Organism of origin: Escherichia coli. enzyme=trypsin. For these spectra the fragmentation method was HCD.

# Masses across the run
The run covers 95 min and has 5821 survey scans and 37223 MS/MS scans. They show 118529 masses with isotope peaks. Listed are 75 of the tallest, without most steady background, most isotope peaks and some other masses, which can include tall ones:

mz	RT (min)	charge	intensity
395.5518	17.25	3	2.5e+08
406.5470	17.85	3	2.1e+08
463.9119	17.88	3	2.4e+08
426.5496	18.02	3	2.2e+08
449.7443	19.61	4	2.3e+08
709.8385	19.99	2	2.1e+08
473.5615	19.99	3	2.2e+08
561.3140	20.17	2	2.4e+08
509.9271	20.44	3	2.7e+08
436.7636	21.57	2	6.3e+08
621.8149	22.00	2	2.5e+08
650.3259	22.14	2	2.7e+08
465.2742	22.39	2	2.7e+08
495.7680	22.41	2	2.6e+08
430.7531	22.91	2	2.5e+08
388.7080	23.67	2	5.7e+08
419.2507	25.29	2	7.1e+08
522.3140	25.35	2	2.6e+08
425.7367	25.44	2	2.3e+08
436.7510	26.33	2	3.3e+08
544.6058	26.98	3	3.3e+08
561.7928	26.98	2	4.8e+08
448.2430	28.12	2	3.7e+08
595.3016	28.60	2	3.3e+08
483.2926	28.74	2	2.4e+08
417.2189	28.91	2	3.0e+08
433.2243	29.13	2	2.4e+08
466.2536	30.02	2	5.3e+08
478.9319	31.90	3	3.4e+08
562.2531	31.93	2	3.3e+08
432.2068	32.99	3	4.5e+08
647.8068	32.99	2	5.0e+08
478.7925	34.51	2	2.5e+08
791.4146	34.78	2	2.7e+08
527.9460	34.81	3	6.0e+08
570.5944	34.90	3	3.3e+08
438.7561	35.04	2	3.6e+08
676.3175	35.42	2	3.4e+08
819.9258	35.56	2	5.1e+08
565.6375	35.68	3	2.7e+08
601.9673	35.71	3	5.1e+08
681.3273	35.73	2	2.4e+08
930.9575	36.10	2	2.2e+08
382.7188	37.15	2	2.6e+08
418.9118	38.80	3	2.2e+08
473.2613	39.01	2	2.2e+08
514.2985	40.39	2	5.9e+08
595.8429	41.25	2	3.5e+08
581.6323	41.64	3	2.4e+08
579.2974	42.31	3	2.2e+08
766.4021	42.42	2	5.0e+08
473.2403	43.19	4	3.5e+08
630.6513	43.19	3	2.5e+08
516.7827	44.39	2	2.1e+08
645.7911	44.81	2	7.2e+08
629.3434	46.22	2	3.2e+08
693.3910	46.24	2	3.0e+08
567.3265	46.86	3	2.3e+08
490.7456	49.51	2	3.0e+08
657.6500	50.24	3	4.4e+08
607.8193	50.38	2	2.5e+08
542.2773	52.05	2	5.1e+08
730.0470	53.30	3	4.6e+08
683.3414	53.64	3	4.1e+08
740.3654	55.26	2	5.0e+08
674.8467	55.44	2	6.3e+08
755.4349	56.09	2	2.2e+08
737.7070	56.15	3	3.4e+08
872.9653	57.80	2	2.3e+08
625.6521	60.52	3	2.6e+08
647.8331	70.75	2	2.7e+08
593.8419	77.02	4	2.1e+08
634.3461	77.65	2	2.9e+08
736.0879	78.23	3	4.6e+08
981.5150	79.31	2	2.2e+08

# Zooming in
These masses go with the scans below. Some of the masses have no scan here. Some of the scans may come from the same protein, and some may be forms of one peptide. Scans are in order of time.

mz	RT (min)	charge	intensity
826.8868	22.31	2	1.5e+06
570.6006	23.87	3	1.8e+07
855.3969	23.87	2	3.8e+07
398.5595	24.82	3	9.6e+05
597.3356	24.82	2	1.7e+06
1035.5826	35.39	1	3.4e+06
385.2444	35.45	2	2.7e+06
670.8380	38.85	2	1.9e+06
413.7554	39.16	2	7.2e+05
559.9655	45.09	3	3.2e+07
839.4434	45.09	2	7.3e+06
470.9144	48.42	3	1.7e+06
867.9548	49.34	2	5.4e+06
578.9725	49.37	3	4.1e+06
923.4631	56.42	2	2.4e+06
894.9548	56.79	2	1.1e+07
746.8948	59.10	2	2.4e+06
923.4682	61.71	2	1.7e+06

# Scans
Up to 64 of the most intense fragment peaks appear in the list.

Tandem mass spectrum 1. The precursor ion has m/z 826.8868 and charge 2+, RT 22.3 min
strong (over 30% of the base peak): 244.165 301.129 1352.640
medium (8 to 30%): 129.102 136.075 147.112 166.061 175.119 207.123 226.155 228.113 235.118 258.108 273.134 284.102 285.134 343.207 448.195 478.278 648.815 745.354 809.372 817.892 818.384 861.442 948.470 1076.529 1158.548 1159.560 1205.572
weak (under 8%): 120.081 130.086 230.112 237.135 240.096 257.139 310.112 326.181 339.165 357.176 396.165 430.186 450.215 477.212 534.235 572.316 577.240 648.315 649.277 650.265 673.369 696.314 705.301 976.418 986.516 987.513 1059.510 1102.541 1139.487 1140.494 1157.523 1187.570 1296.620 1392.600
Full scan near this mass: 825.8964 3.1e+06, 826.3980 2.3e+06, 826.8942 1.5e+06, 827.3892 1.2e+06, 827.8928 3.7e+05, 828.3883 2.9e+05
Putative IDs:
* YHFEQSSTTTQPAR (confident)
Source protein: Cytochrome bd-I ubiquinol oxidase subunit 1 (cydA, P0ABJ9)
Explained peaks:
mz,ion
120.081,immonium F
136.075,immonium Y
175.119,y1
230.112,int(TQ)
240.096,int(EQ-H2O)
257.139,int(HF-CO)
258.108,int(EQ)
273.134,a2
285.134,int(HF)
301.129,b2
326.181,y3-NH3
343.207,y3
430.186,b3-H2O
448.195,b3
572.316,y5
577.240,b4
705.301,b5
745.354,y13^2
861.442,y8
948.470,y9
1059.510,y10-NH3
1076.529,y10
1187.570,y11-H2O
1205.572,y11
1352.640,y12

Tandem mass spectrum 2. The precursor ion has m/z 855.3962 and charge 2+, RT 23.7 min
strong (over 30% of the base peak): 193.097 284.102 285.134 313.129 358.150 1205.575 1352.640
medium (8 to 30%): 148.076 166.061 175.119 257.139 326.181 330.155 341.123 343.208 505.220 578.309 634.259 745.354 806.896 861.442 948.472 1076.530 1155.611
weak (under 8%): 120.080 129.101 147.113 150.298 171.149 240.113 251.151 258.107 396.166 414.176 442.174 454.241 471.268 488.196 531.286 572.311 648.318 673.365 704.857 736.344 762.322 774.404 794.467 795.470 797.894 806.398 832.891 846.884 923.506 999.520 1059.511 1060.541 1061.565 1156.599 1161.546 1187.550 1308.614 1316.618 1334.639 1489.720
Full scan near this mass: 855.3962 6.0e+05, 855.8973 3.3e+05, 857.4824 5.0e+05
Compared with scan 1, the neutral mass is about 57.02 Da heavier. Shared peaks include scan 1's y3, y5, y8, y9, y10, y11, y12 and y13^2. Shifted by that mass: that scan's b2 to 358.150, b3 to 505.220, b4 to 634.259, b5 to 762.322.
Putative IDs:
* [+57.0215]-YHFEQSSTTTQPAR (probable)
Source protein: Cytochrome bd-I ubiquinol oxidase subunit 1 (cydA, P0ABJ9)
Explained peaks:
mz,ion
120.080,immonium F
175.119,y1
193.097,a1
257.139,int(HF-CO)
258.107,int(EQ)
285.134,int(HF)
326.181,y3-NH3
330.155,a2
343.208,y3
358.150,b2
396.166,int(HFE-H2O)
414.176,int(HFE)
454.241,y4-NH3
471.268,y4
505.220,b3
572.311,y5
634.259,b4
673.365,y6
736.344,y13-H2O^2
745.354,y13^2
762.322,b5
774.404,y7
846.884,precursor-NH3^2
861.442,y8
948.472,y9
1059.511,y10-NH3
1076.530,y10
1205.575,y11
1334.639,y12-H2O
1352.640,y12

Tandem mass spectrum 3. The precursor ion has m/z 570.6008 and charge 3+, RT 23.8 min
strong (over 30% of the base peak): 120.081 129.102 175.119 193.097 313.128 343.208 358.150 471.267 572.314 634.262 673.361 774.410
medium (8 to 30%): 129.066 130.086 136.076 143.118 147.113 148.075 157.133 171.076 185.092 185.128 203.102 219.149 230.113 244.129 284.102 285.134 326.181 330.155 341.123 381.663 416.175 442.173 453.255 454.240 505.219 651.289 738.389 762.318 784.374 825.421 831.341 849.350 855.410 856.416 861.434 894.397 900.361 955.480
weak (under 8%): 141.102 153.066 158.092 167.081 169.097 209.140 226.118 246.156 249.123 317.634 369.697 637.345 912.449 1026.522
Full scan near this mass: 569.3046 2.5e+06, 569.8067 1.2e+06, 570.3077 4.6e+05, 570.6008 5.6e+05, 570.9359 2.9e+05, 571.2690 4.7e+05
The same neutral mass as scan 2, in a different charge state and at about the same time. Shared peaks include scan 2's b5, y1, y3, y4, y5, y6, y7 and y8.
Putative IDs:
* [+57.0215]-YHFEQSSTTTQPAR (possible)
* YH[+57.0215]FEQSSTTTQPAR (unlikely)
The peaks do not settle the modification site.
Source protein: Cytochrome bd-I ubiquinol oxidase subunit 1 (cydA, P0ABJ9), if the peptide is right
Explained peaks (best match):
mz,ion
120.081,immonium F
136.076,immonium Y
141.102,int(PA-CO)
158.092,y1-NH3
169.097,int(PA)
175.119,y1
185.092,int(TT-H2O)
193.097,a1
203.102,int(TT)
226.118,int(QP)
230.113,int(TQ)
246.156,y2
285.134,int(HF)
317.634,b4^2
326.181,y3-NH3
330.155,a2
343.208,y3
358.150,b2
381.663,b5^2
416.175,b6-H2O^2
453.255,y4-H2O
454.240,y4-NH3
471.267,y4
505.219,b3
572.314,y5
634.262,b4
673.361,y6
762.318,b5
774.410,y7
831.341,b6-H2O
849.350,b6
861.434,y8

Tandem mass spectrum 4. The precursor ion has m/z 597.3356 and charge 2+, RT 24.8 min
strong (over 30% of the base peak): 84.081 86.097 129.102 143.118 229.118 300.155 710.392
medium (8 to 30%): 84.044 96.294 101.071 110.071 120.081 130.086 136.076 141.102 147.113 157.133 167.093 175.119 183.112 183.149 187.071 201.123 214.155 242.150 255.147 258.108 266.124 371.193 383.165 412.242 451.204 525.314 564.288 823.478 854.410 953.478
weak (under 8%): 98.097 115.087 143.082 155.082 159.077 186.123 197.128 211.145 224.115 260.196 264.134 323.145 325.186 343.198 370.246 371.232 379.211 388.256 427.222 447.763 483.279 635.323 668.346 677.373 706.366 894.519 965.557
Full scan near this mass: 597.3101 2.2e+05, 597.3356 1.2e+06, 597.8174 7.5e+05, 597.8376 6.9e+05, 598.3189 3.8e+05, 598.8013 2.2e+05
Putative IDs:
* LDAALGQHQIK (confident)
Source protein: Ribonuclease HI (rnhA, P0A7Y6)
Explained peaks:
mz,ion
84.044,immonium Q-NH3
84.081,immonium K-NH3
86.097,immonium L/I
101.071,immonium Q
110.071,immonium H
115.087,int(AA-CO)
129.102,y1-H2O
130.086,y1-NH3
143.082,int(AA)
147.113,y1
159.077,int(DA-CO)
187.071,int(DA)
201.123,a2
214.155,int(QI-CO)
229.118,b2
242.150,int(QI)
258.108,int(DAA)
260.196,y2
266.124,int(QH)
300.155,b3
323.145,int(GQH)
343.198,a4
370.246,y3-H2O
371.193,b4
371.232,y3-NH3
379.211,int(HQI)
388.256,y3
412.242,y7^2
447.763,y8^2
451.204,int(GQHQ)
483.279,y9^2
525.314,y4
710.392,y6
823.478,y7
894.519,y8
965.557,y9

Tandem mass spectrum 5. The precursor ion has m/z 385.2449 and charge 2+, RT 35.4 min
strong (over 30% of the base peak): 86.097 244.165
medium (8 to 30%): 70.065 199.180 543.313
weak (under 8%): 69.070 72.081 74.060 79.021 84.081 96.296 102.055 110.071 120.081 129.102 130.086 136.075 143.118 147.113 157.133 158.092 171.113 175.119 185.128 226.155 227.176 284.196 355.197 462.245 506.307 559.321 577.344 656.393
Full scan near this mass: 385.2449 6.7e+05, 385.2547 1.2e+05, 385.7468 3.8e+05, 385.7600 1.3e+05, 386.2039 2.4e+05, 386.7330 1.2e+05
Putative IDs:
* LLGIEPK (confident)
Source protein: Uncharacterized protein YpfJ (ypfJ, P64431)
Explained peaks:
mz,ion
70.065,immonium P
84.081,immonium K-NH3
86.097,immonium L/I
102.055,immonium E
129.102,y1-H2O
130.086,y1-NH3
143.118,int(LG-CO)
147.113,y1
171.113,int(LG)
199.180,a2
226.155,y2-H2O
227.176,b2
244.165,y2
284.196,b3
355.197,y3-H2O
543.313,y5
656.393,y6

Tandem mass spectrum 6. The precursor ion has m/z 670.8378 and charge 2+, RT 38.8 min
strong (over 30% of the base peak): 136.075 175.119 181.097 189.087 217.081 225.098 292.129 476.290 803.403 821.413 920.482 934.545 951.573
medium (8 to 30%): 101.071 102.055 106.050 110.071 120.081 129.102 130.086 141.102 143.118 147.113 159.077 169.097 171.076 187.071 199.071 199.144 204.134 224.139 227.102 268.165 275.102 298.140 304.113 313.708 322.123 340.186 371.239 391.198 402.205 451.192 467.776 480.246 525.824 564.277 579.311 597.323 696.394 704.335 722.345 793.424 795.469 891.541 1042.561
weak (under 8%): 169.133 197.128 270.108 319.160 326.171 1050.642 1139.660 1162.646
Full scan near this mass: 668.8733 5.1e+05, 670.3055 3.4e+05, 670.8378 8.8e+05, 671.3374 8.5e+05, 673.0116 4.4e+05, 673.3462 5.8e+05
Putative IDs:
* SHPEIGTVVVSES (confident)
Source protein: Protein rof (rof, P0AFW8)
Explained peaks:
mz,ion
102.055,immonium E
106.050,y1
110.071,immonium H
217.081,y2-H2O
225.098,b2
304.113,y3-H2O
322.123,y3
340.186,int(PEI)
402.205,b8-H2O^2
451.192,b4
564.277,b5
597.323,int(PEIGTV)
704.335,b7-H2O
722.345,b7
793.424,a8
803.403,b8-H2O
821.413,b8
920.482,b9

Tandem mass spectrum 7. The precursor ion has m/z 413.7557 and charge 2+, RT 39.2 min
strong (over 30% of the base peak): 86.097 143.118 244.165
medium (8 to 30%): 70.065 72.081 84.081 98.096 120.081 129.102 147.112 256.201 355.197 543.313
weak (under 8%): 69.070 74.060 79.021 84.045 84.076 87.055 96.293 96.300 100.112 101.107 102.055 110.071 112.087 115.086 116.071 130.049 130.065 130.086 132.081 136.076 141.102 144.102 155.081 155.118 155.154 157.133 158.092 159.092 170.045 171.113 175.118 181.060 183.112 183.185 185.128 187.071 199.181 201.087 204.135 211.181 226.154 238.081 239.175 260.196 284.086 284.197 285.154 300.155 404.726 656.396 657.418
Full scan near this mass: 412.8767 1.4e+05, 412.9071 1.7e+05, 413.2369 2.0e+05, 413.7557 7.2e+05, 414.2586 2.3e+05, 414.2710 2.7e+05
Compared with scan 5, this peptide measures about 57.02 Da heavier. Shared peaks include scan 5's y1, y2, y5 and y6. Moved by the same mass: scan 5's b2 to 284.197.
Putative IDs:
* [+57.0215]-LLGIEPK (likely)
Source protein: Uncharacterized protein YpfJ (ypfJ, P64431), if the peptide is right
Explained peaks:
mz,ion
70.065,immonium P
84.045,immonium E-H2O
84.081,immonium K-NH3
86.097,immonium L/I
101.107,immonium K
102.055,immonium E
129.102,y1-H2O
130.086,y1-NH3
143.118,a1
147.112,y1
171.113,b1
226.154,y2-H2O
244.165,y2
256.201,a2
284.197,b2
300.155,int(GIE)
355.197,y3-H2O
543.313,y5
656.396,y6

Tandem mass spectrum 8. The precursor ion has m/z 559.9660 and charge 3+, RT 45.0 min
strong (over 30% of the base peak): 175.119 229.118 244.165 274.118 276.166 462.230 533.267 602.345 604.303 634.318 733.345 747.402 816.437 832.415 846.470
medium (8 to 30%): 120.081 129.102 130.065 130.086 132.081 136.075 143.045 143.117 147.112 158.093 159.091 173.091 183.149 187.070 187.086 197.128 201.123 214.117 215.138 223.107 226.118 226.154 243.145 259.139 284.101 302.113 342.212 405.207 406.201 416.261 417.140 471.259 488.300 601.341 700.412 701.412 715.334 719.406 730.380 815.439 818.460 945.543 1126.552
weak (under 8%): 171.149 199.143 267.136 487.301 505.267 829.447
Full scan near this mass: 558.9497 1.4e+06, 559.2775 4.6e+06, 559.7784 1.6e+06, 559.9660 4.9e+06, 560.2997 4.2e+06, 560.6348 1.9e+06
Putative IDs:
* KNVEYLVVEAAGETR (confident)
Source protein: Protein rof (rof, P0AFW8)
Explained peaks:
mz,ion
136.075,immonium Y
158.093,y1-NH3
171.149,int(VV-CO)
175.119,y1
187.070,int(GE)
199.143,int(VV)
201.123,int(VE-CO)
214.117,int(NV)
223.107,y4-NH3^2
226.118,b2-NH3
229.118,int(VE)
243.145,b2
259.139,y2-NH3
267.136,y5^2
276.166,y2
342.212,b3
405.207,y3
462.230,y4
471.259,b4
505.267,int(VEYL)
533.267,y5
604.303,y6
634.318,b5
715.334,y7-H2O
719.406,a6
730.380,b6-NH3
733.345,y7
747.402,b6
829.447,b7-NH3
832.415,y8
846.470,b7
945.543,b8

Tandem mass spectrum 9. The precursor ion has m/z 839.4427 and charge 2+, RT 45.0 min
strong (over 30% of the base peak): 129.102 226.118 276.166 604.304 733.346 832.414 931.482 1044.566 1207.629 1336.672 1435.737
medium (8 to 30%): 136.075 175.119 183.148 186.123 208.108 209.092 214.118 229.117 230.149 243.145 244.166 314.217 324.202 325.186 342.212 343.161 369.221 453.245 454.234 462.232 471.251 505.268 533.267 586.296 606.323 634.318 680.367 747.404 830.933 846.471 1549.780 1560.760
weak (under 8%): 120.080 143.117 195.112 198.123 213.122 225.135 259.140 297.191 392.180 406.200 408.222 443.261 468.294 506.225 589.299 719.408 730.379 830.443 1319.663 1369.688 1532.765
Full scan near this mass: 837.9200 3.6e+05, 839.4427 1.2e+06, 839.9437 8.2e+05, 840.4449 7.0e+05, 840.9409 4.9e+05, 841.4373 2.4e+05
The same neutral mass as scan 8, at another charge and at about the same time. Recurring here: that scan's b7, y1, y2, y4, y5, y6, y7 and y8.
Putative IDs:
* KNVEYLVVEAAGETR (confident)
Source protein: Protein rof (rof, P0AFW8)
Explained peaks:
mz,ion
136.075,immonium Y
175.119,y1
186.123,int(NV-CO)
214.118,int(NV)
225.135,b2-H2O
226.118,b2-NH3
229.117,int(VE)
243.145,b2
259.140,y2-NH3
276.166,y2
314.217,a3
324.202,b3-H2O
325.186,b3-NH3
342.212,b3
343.161,int(NVE)
392.180,int(VEY)
406.200,int(EYL)
443.261,a4
453.245,b4-H2O
454.234,b4-NH3
462.232,y4
471.251,b4
505.268,int(VEYL)
506.225,int(NVEY)
533.267,y5
586.296,y6-H2O
604.304,y6
606.323,a5
634.318,b5
719.408,a6
730.379,b6-NH3
733.346,y7
747.404,b6
830.443,precursor-H2O^2
830.933,precursor-NH3^2
832.414,y8
846.471,b7
931.482,y9
1044.566,y10
1207.629,y11
1336.672,y12
1435.737,y13
1532.765,y14-NH3
1549.780,y14

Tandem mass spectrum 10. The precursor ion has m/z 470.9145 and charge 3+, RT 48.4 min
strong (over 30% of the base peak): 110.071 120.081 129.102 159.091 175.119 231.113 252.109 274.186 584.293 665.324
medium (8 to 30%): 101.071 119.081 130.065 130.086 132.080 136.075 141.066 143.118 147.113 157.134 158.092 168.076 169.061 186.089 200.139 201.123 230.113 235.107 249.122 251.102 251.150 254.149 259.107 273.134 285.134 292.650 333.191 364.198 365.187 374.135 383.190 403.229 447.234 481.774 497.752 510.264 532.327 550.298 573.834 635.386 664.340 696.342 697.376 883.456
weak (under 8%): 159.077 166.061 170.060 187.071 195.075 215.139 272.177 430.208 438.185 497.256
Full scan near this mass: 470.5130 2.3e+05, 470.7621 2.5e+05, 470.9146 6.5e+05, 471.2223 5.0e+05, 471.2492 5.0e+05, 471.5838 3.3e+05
Putative IDs:
* QGITQWIHNWK (confident)
Source protein: Ribonuclease HI (rnhA, P0A7Y6)
Explained peaks:
mz,ion
101.071,a1
110.071,immonium H
129.102,y1-H2O
130.086,y1-NH3
147.113,y1
158.092,a2
159.091,immonium W
168.076,b2-H2O
169.061,b2-NH3
186.089,b2
292.650,y4^2
333.191,y2
383.190,b4-NH3
430.208,y3-NH3
438.185,int(HNW)
447.234,y3
497.752,y7-NH3^2
510.264,b5-H2O
584.293,y4
696.342,b6-H2O
697.376,y5
883.456,y6

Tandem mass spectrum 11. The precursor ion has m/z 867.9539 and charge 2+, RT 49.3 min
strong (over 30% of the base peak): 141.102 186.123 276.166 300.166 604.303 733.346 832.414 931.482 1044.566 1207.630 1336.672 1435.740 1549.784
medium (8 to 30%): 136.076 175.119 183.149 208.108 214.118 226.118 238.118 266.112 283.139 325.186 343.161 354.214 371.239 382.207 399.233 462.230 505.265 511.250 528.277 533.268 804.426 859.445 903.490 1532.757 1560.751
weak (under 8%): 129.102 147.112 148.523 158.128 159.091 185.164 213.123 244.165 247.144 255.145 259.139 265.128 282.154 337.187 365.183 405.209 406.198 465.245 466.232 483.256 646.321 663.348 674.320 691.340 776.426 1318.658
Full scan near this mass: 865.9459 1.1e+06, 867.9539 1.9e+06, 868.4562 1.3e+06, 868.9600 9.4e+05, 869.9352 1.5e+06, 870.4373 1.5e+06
Relative to scan 8, this peptide measures about 57.02 Da heavier. Recurring here: that scan's y1, y2, y3, y4, y5, y6, y7 and y8. Moved by the same mass: scan 8's b2 to 300.166, b3 to 399.233, b4 to 528.277, b5 to 691.340, b6 to 804.426.
Putative IDs:
* [+57.0215]-KNVEYLVVEAAGETR (probable)
Source protein: Protein rof (rof, P0AFW8)
Explained peaks:
mz,ion
136.076,immonium Y
158.128,a1
175.119,y1
186.123,b1
214.118,int(NV)
259.139,y2-NH3
276.166,y2
282.154,b2-H2O
283.139,b2-NH3
300.166,b2
343.161,int(NVE)
371.239,a3
382.207,b3-NH3
399.233,b3
405.209,y3
406.198,int(EYL)
462.230,y4
505.265,int(VEYL)
511.250,b4-NH3
528.277,b4
533.268,y5
604.303,y6
663.348,a5
674.320,b5-NH3
691.340,b5
733.346,y7
776.426,a6
804.426,b6
832.414,y8
859.445,precursor-NH3^2
903.490,b7
931.482,y9
1044.566,y10
1207.630,y11
1318.658,y12-H2O
1336.672,y12
1435.740,y13
1532.757,y14-NH3
1549.784,y14

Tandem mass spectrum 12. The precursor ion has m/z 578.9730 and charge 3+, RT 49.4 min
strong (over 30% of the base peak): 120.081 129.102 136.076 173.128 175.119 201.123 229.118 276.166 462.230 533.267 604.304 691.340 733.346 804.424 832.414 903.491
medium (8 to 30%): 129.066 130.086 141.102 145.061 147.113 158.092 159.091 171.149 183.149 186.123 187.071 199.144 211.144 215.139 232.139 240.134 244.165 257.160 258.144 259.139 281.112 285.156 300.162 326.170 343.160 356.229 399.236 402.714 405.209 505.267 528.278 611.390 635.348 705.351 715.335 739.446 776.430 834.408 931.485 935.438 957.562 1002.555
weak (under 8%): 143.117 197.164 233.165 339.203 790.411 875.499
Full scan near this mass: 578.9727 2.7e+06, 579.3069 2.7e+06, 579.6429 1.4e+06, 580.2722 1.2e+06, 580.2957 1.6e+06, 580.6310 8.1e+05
The same neutral mass as scan 11, at another charge and at about the same time. The peaks in common include scan 11's y2, y3, y4, y5, y6, y7, y8 and y9.
Putative IDs:
* [+57.0215]-KNVEYLVVEAAGETR (likely)
* K[+57.0215]NVEYLVVEAAGETR (unlikely)
The peaks do not settle the modification site.
Source protein: Protein rof (rof, P0AFW8)
Explained peaks (best match):
mz,ion
129.066,int(AG)
136.076,immonium Y
158.092,y1-NH3
171.149,int(VV-CO)
175.119,y1
186.123,b1
187.071,int(GE)
199.144,int(VV)
201.123,int(VE-CO)
229.118,int(VE)
259.139,y2-NH3
276.166,y2
343.160,int(NVE)
399.236,b3
402.714,b6^2
405.209,y3
462.230,y4
505.267,int(VEYL)
528.278,b4
533.267,y5
604.304,y6
691.340,b5
715.335,y7-H2O
733.346,y7
776.430,a6
804.424,b6
832.414,y8
875.499,a7
903.491,b7
931.485,y9
1002.555,b8

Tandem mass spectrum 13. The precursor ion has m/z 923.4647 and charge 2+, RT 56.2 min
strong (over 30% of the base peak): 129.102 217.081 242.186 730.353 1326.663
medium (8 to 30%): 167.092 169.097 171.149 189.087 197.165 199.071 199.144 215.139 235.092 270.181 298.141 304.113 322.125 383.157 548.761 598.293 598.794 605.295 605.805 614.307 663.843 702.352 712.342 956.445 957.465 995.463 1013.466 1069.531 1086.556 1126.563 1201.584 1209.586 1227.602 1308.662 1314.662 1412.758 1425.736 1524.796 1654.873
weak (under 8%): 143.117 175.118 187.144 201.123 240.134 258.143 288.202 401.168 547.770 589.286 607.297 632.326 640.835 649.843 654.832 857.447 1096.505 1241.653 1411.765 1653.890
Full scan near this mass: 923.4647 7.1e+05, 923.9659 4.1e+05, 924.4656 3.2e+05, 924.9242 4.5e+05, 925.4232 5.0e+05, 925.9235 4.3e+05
Compared with scan 6, this peptide measures about 505.25 Da heavier. Shared peaks include that scan's y3. Shifted by that mass: scan 6's b2 to 730.353 (b6 here), b4 to 956.445 (b8 here), b5 to 1069.531 (b9 here), b7 to 1227.602 (b11 here), b8 to 1326.663 (b12 here).
Putative IDs:
* ITSFSH[+57.0215]PEIGTVVVSES (likely)
Source protein: Protein rof (rof, P0AFW8), if the peptide is right
Explained peaks:
mz,ion
171.149,int(VV-CO)
187.144,a2
189.087,int(TS)
199.144,int(VV)
201.123,int(TV)
215.139,b2
217.081,y2-H2O
235.092,y2
240.134,int(GTV-H2O)
258.143,int(GTV)
304.113,y3-H2O
322.125,y3
605.295,b11-H2O^2
614.307,b11^2
654.832,b12-H2O^2
663.843,b12^2
712.342,b6-H2O
730.353,b6
956.445,b8
1069.531,b9
1126.563,b10
1209.586,b11-H2O
1227.602,b11
1308.662,b12-H2O
1326.663,b12
1425.736,b13
1524.796,b14

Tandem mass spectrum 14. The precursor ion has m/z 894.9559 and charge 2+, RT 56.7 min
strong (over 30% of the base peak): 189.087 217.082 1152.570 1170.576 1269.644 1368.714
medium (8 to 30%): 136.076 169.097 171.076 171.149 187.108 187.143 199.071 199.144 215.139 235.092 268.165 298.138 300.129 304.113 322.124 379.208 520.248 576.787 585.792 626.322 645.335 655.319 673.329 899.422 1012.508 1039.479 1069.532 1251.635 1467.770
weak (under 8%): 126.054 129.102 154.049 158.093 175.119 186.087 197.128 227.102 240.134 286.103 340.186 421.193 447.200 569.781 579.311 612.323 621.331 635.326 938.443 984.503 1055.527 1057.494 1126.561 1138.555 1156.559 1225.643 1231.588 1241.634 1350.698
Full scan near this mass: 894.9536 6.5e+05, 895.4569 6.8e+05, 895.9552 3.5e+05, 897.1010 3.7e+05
Relative to scan 6, this peptide measures about 448.24 Da heavier. The peaks in common include that scan's y3. Shifted by that mass: that scan's b2 to 673.329 (b6 here), b4 to 899.422 (b8 here), b5 to 1012.508 (b9 here), b7 to 1170.576 (b11 here), b8 to 1269.644 (b12 here).
Putative IDs:
* ITSFSHPEIGTVVVSES (confident)
Source protein: Protein rof (rof, P0AFW8)
Explained peaks:
mz,ion
169.097,int(VS-H2O)
171.076,int(TS-H2O)
171.149,int(VV-CO)
187.108,int(VS)
187.143,a2
189.087,int(TS)
197.128,b2-H2O
199.144,int(VV)
215.139,b2
217.082,y2-H2O
227.102,int(PE)
235.092,y2
304.113,y3-H2O
322.124,y3
340.186,int(PEI)
421.193,y4
576.787,b11-H2O^2
585.792,b11^2
626.322,b12-H2O^2
635.326,b12^2
645.335,a6
655.319,b6-H2O
673.329,b6
899.422,b8
1012.508,b9
1069.532,b10
1152.570,b11-H2O
1170.576,b11
1251.635,b12-H2O
1269.644,b12
1350.698,b13-H2O
1368.714,b13
1467.770,b14

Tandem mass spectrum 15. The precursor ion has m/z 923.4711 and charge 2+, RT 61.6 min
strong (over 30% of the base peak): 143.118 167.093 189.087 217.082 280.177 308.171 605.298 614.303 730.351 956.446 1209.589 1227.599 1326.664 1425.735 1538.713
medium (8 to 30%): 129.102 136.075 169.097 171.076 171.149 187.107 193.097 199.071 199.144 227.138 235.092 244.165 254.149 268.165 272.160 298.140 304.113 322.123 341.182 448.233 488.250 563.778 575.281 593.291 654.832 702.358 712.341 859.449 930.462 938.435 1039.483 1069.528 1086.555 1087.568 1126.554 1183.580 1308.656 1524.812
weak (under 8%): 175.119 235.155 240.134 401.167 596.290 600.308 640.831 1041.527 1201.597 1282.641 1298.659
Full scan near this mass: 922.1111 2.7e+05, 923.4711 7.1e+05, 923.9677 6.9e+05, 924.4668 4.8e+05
Putative IDs:
* [+57.0215]-ITSFSHPEIGTVVVSES (possible)
Source protein: Protein rof (rof, P0AFW8), if the peptide is right
Explained peaks:
mz,ion
143.118,a1
169.097,int(VS-H2O)
171.076,int(TS-H2O)
171.149,int(VV-CO)
187.107,int(VS)
189.087,int(TS)
199.144,int(VV)
217.082,y2-H2O
235.092,y2
244.165,a2
254.149,b2-H2O
272.160,b2
304.113,y3-H2O
322.123,y3
341.182,b3-H2O
488.250,b4-H2O
563.778,b10^2
575.281,b5-H2O
593.291,b5
605.298,b11-H2O^2
614.303,b11^2
654.832,b12-H2O^2
702.358,a6
712.341,b6-H2O
730.351,b6
938.435,b8-H2O
956.446,b8
1041.527,a9
1069.528,b9
1126.554,b10
1209.589,b11-H2O
1227.599,b11
1308.656,b12-H2O
1326.664,b12
1425.735,b13
1524.812,b14

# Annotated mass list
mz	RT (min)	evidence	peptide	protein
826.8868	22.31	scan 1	YHFEQSSTTTQPAR	cydA
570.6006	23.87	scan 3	[+57.0215]-YHFEQSSTTTQPAR (uncertain)	cydA, if the peptide is right
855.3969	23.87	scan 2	[+57.0215]-YHFEQSSTTTQPAR	cydA
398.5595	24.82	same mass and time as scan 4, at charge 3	LDAALGQHQIK	rnhA
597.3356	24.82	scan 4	LDAALGQHQIK	rnhA
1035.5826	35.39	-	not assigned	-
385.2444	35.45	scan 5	LLGIEPK	ypfJ
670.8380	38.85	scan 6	SHPEIGTVVVSES	rof
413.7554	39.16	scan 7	[+57.0215]-LLGIEPK (uncertain)	ypfJ, if the peptide is right
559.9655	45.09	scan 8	KNVEYLVVEAAGETR	rof
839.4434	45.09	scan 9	KNVEYLVVEAAGETR	rof
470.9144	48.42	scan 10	QGITQWIHNWK	rnhA
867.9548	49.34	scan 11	[+57.0215]-KNVEYLVVEAAGETR	rof
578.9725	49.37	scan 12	[+57.0215]-KNVEYLVVEAAGETR (site uncertain)	rof
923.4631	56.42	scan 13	ITSFSH[+57.0215]PEIGTVVVSES (uncertain)	rof, if the peptide is right
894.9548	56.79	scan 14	ITSFSHPEIGTVVVSES	rof
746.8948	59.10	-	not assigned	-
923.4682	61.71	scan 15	[+57.0215]-ITSFSHPEIGTVVVSES (only a guess)	rof, if the peptide is right

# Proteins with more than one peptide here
- Scans 4 and 10: 2 peptides of Ribonuclease HI (rnhA, P0A7Y6). These scans cover residues 76-86 and 107-117 of its 155 residues.
- Scans 6, 8, 9, 11, 12 and 14: 3 peptides of Protein rof (rof, P0AFW8). These scans cover residues 47-61 and 68-84 of its 84 residues. Scans 13 and 15 may belong here too.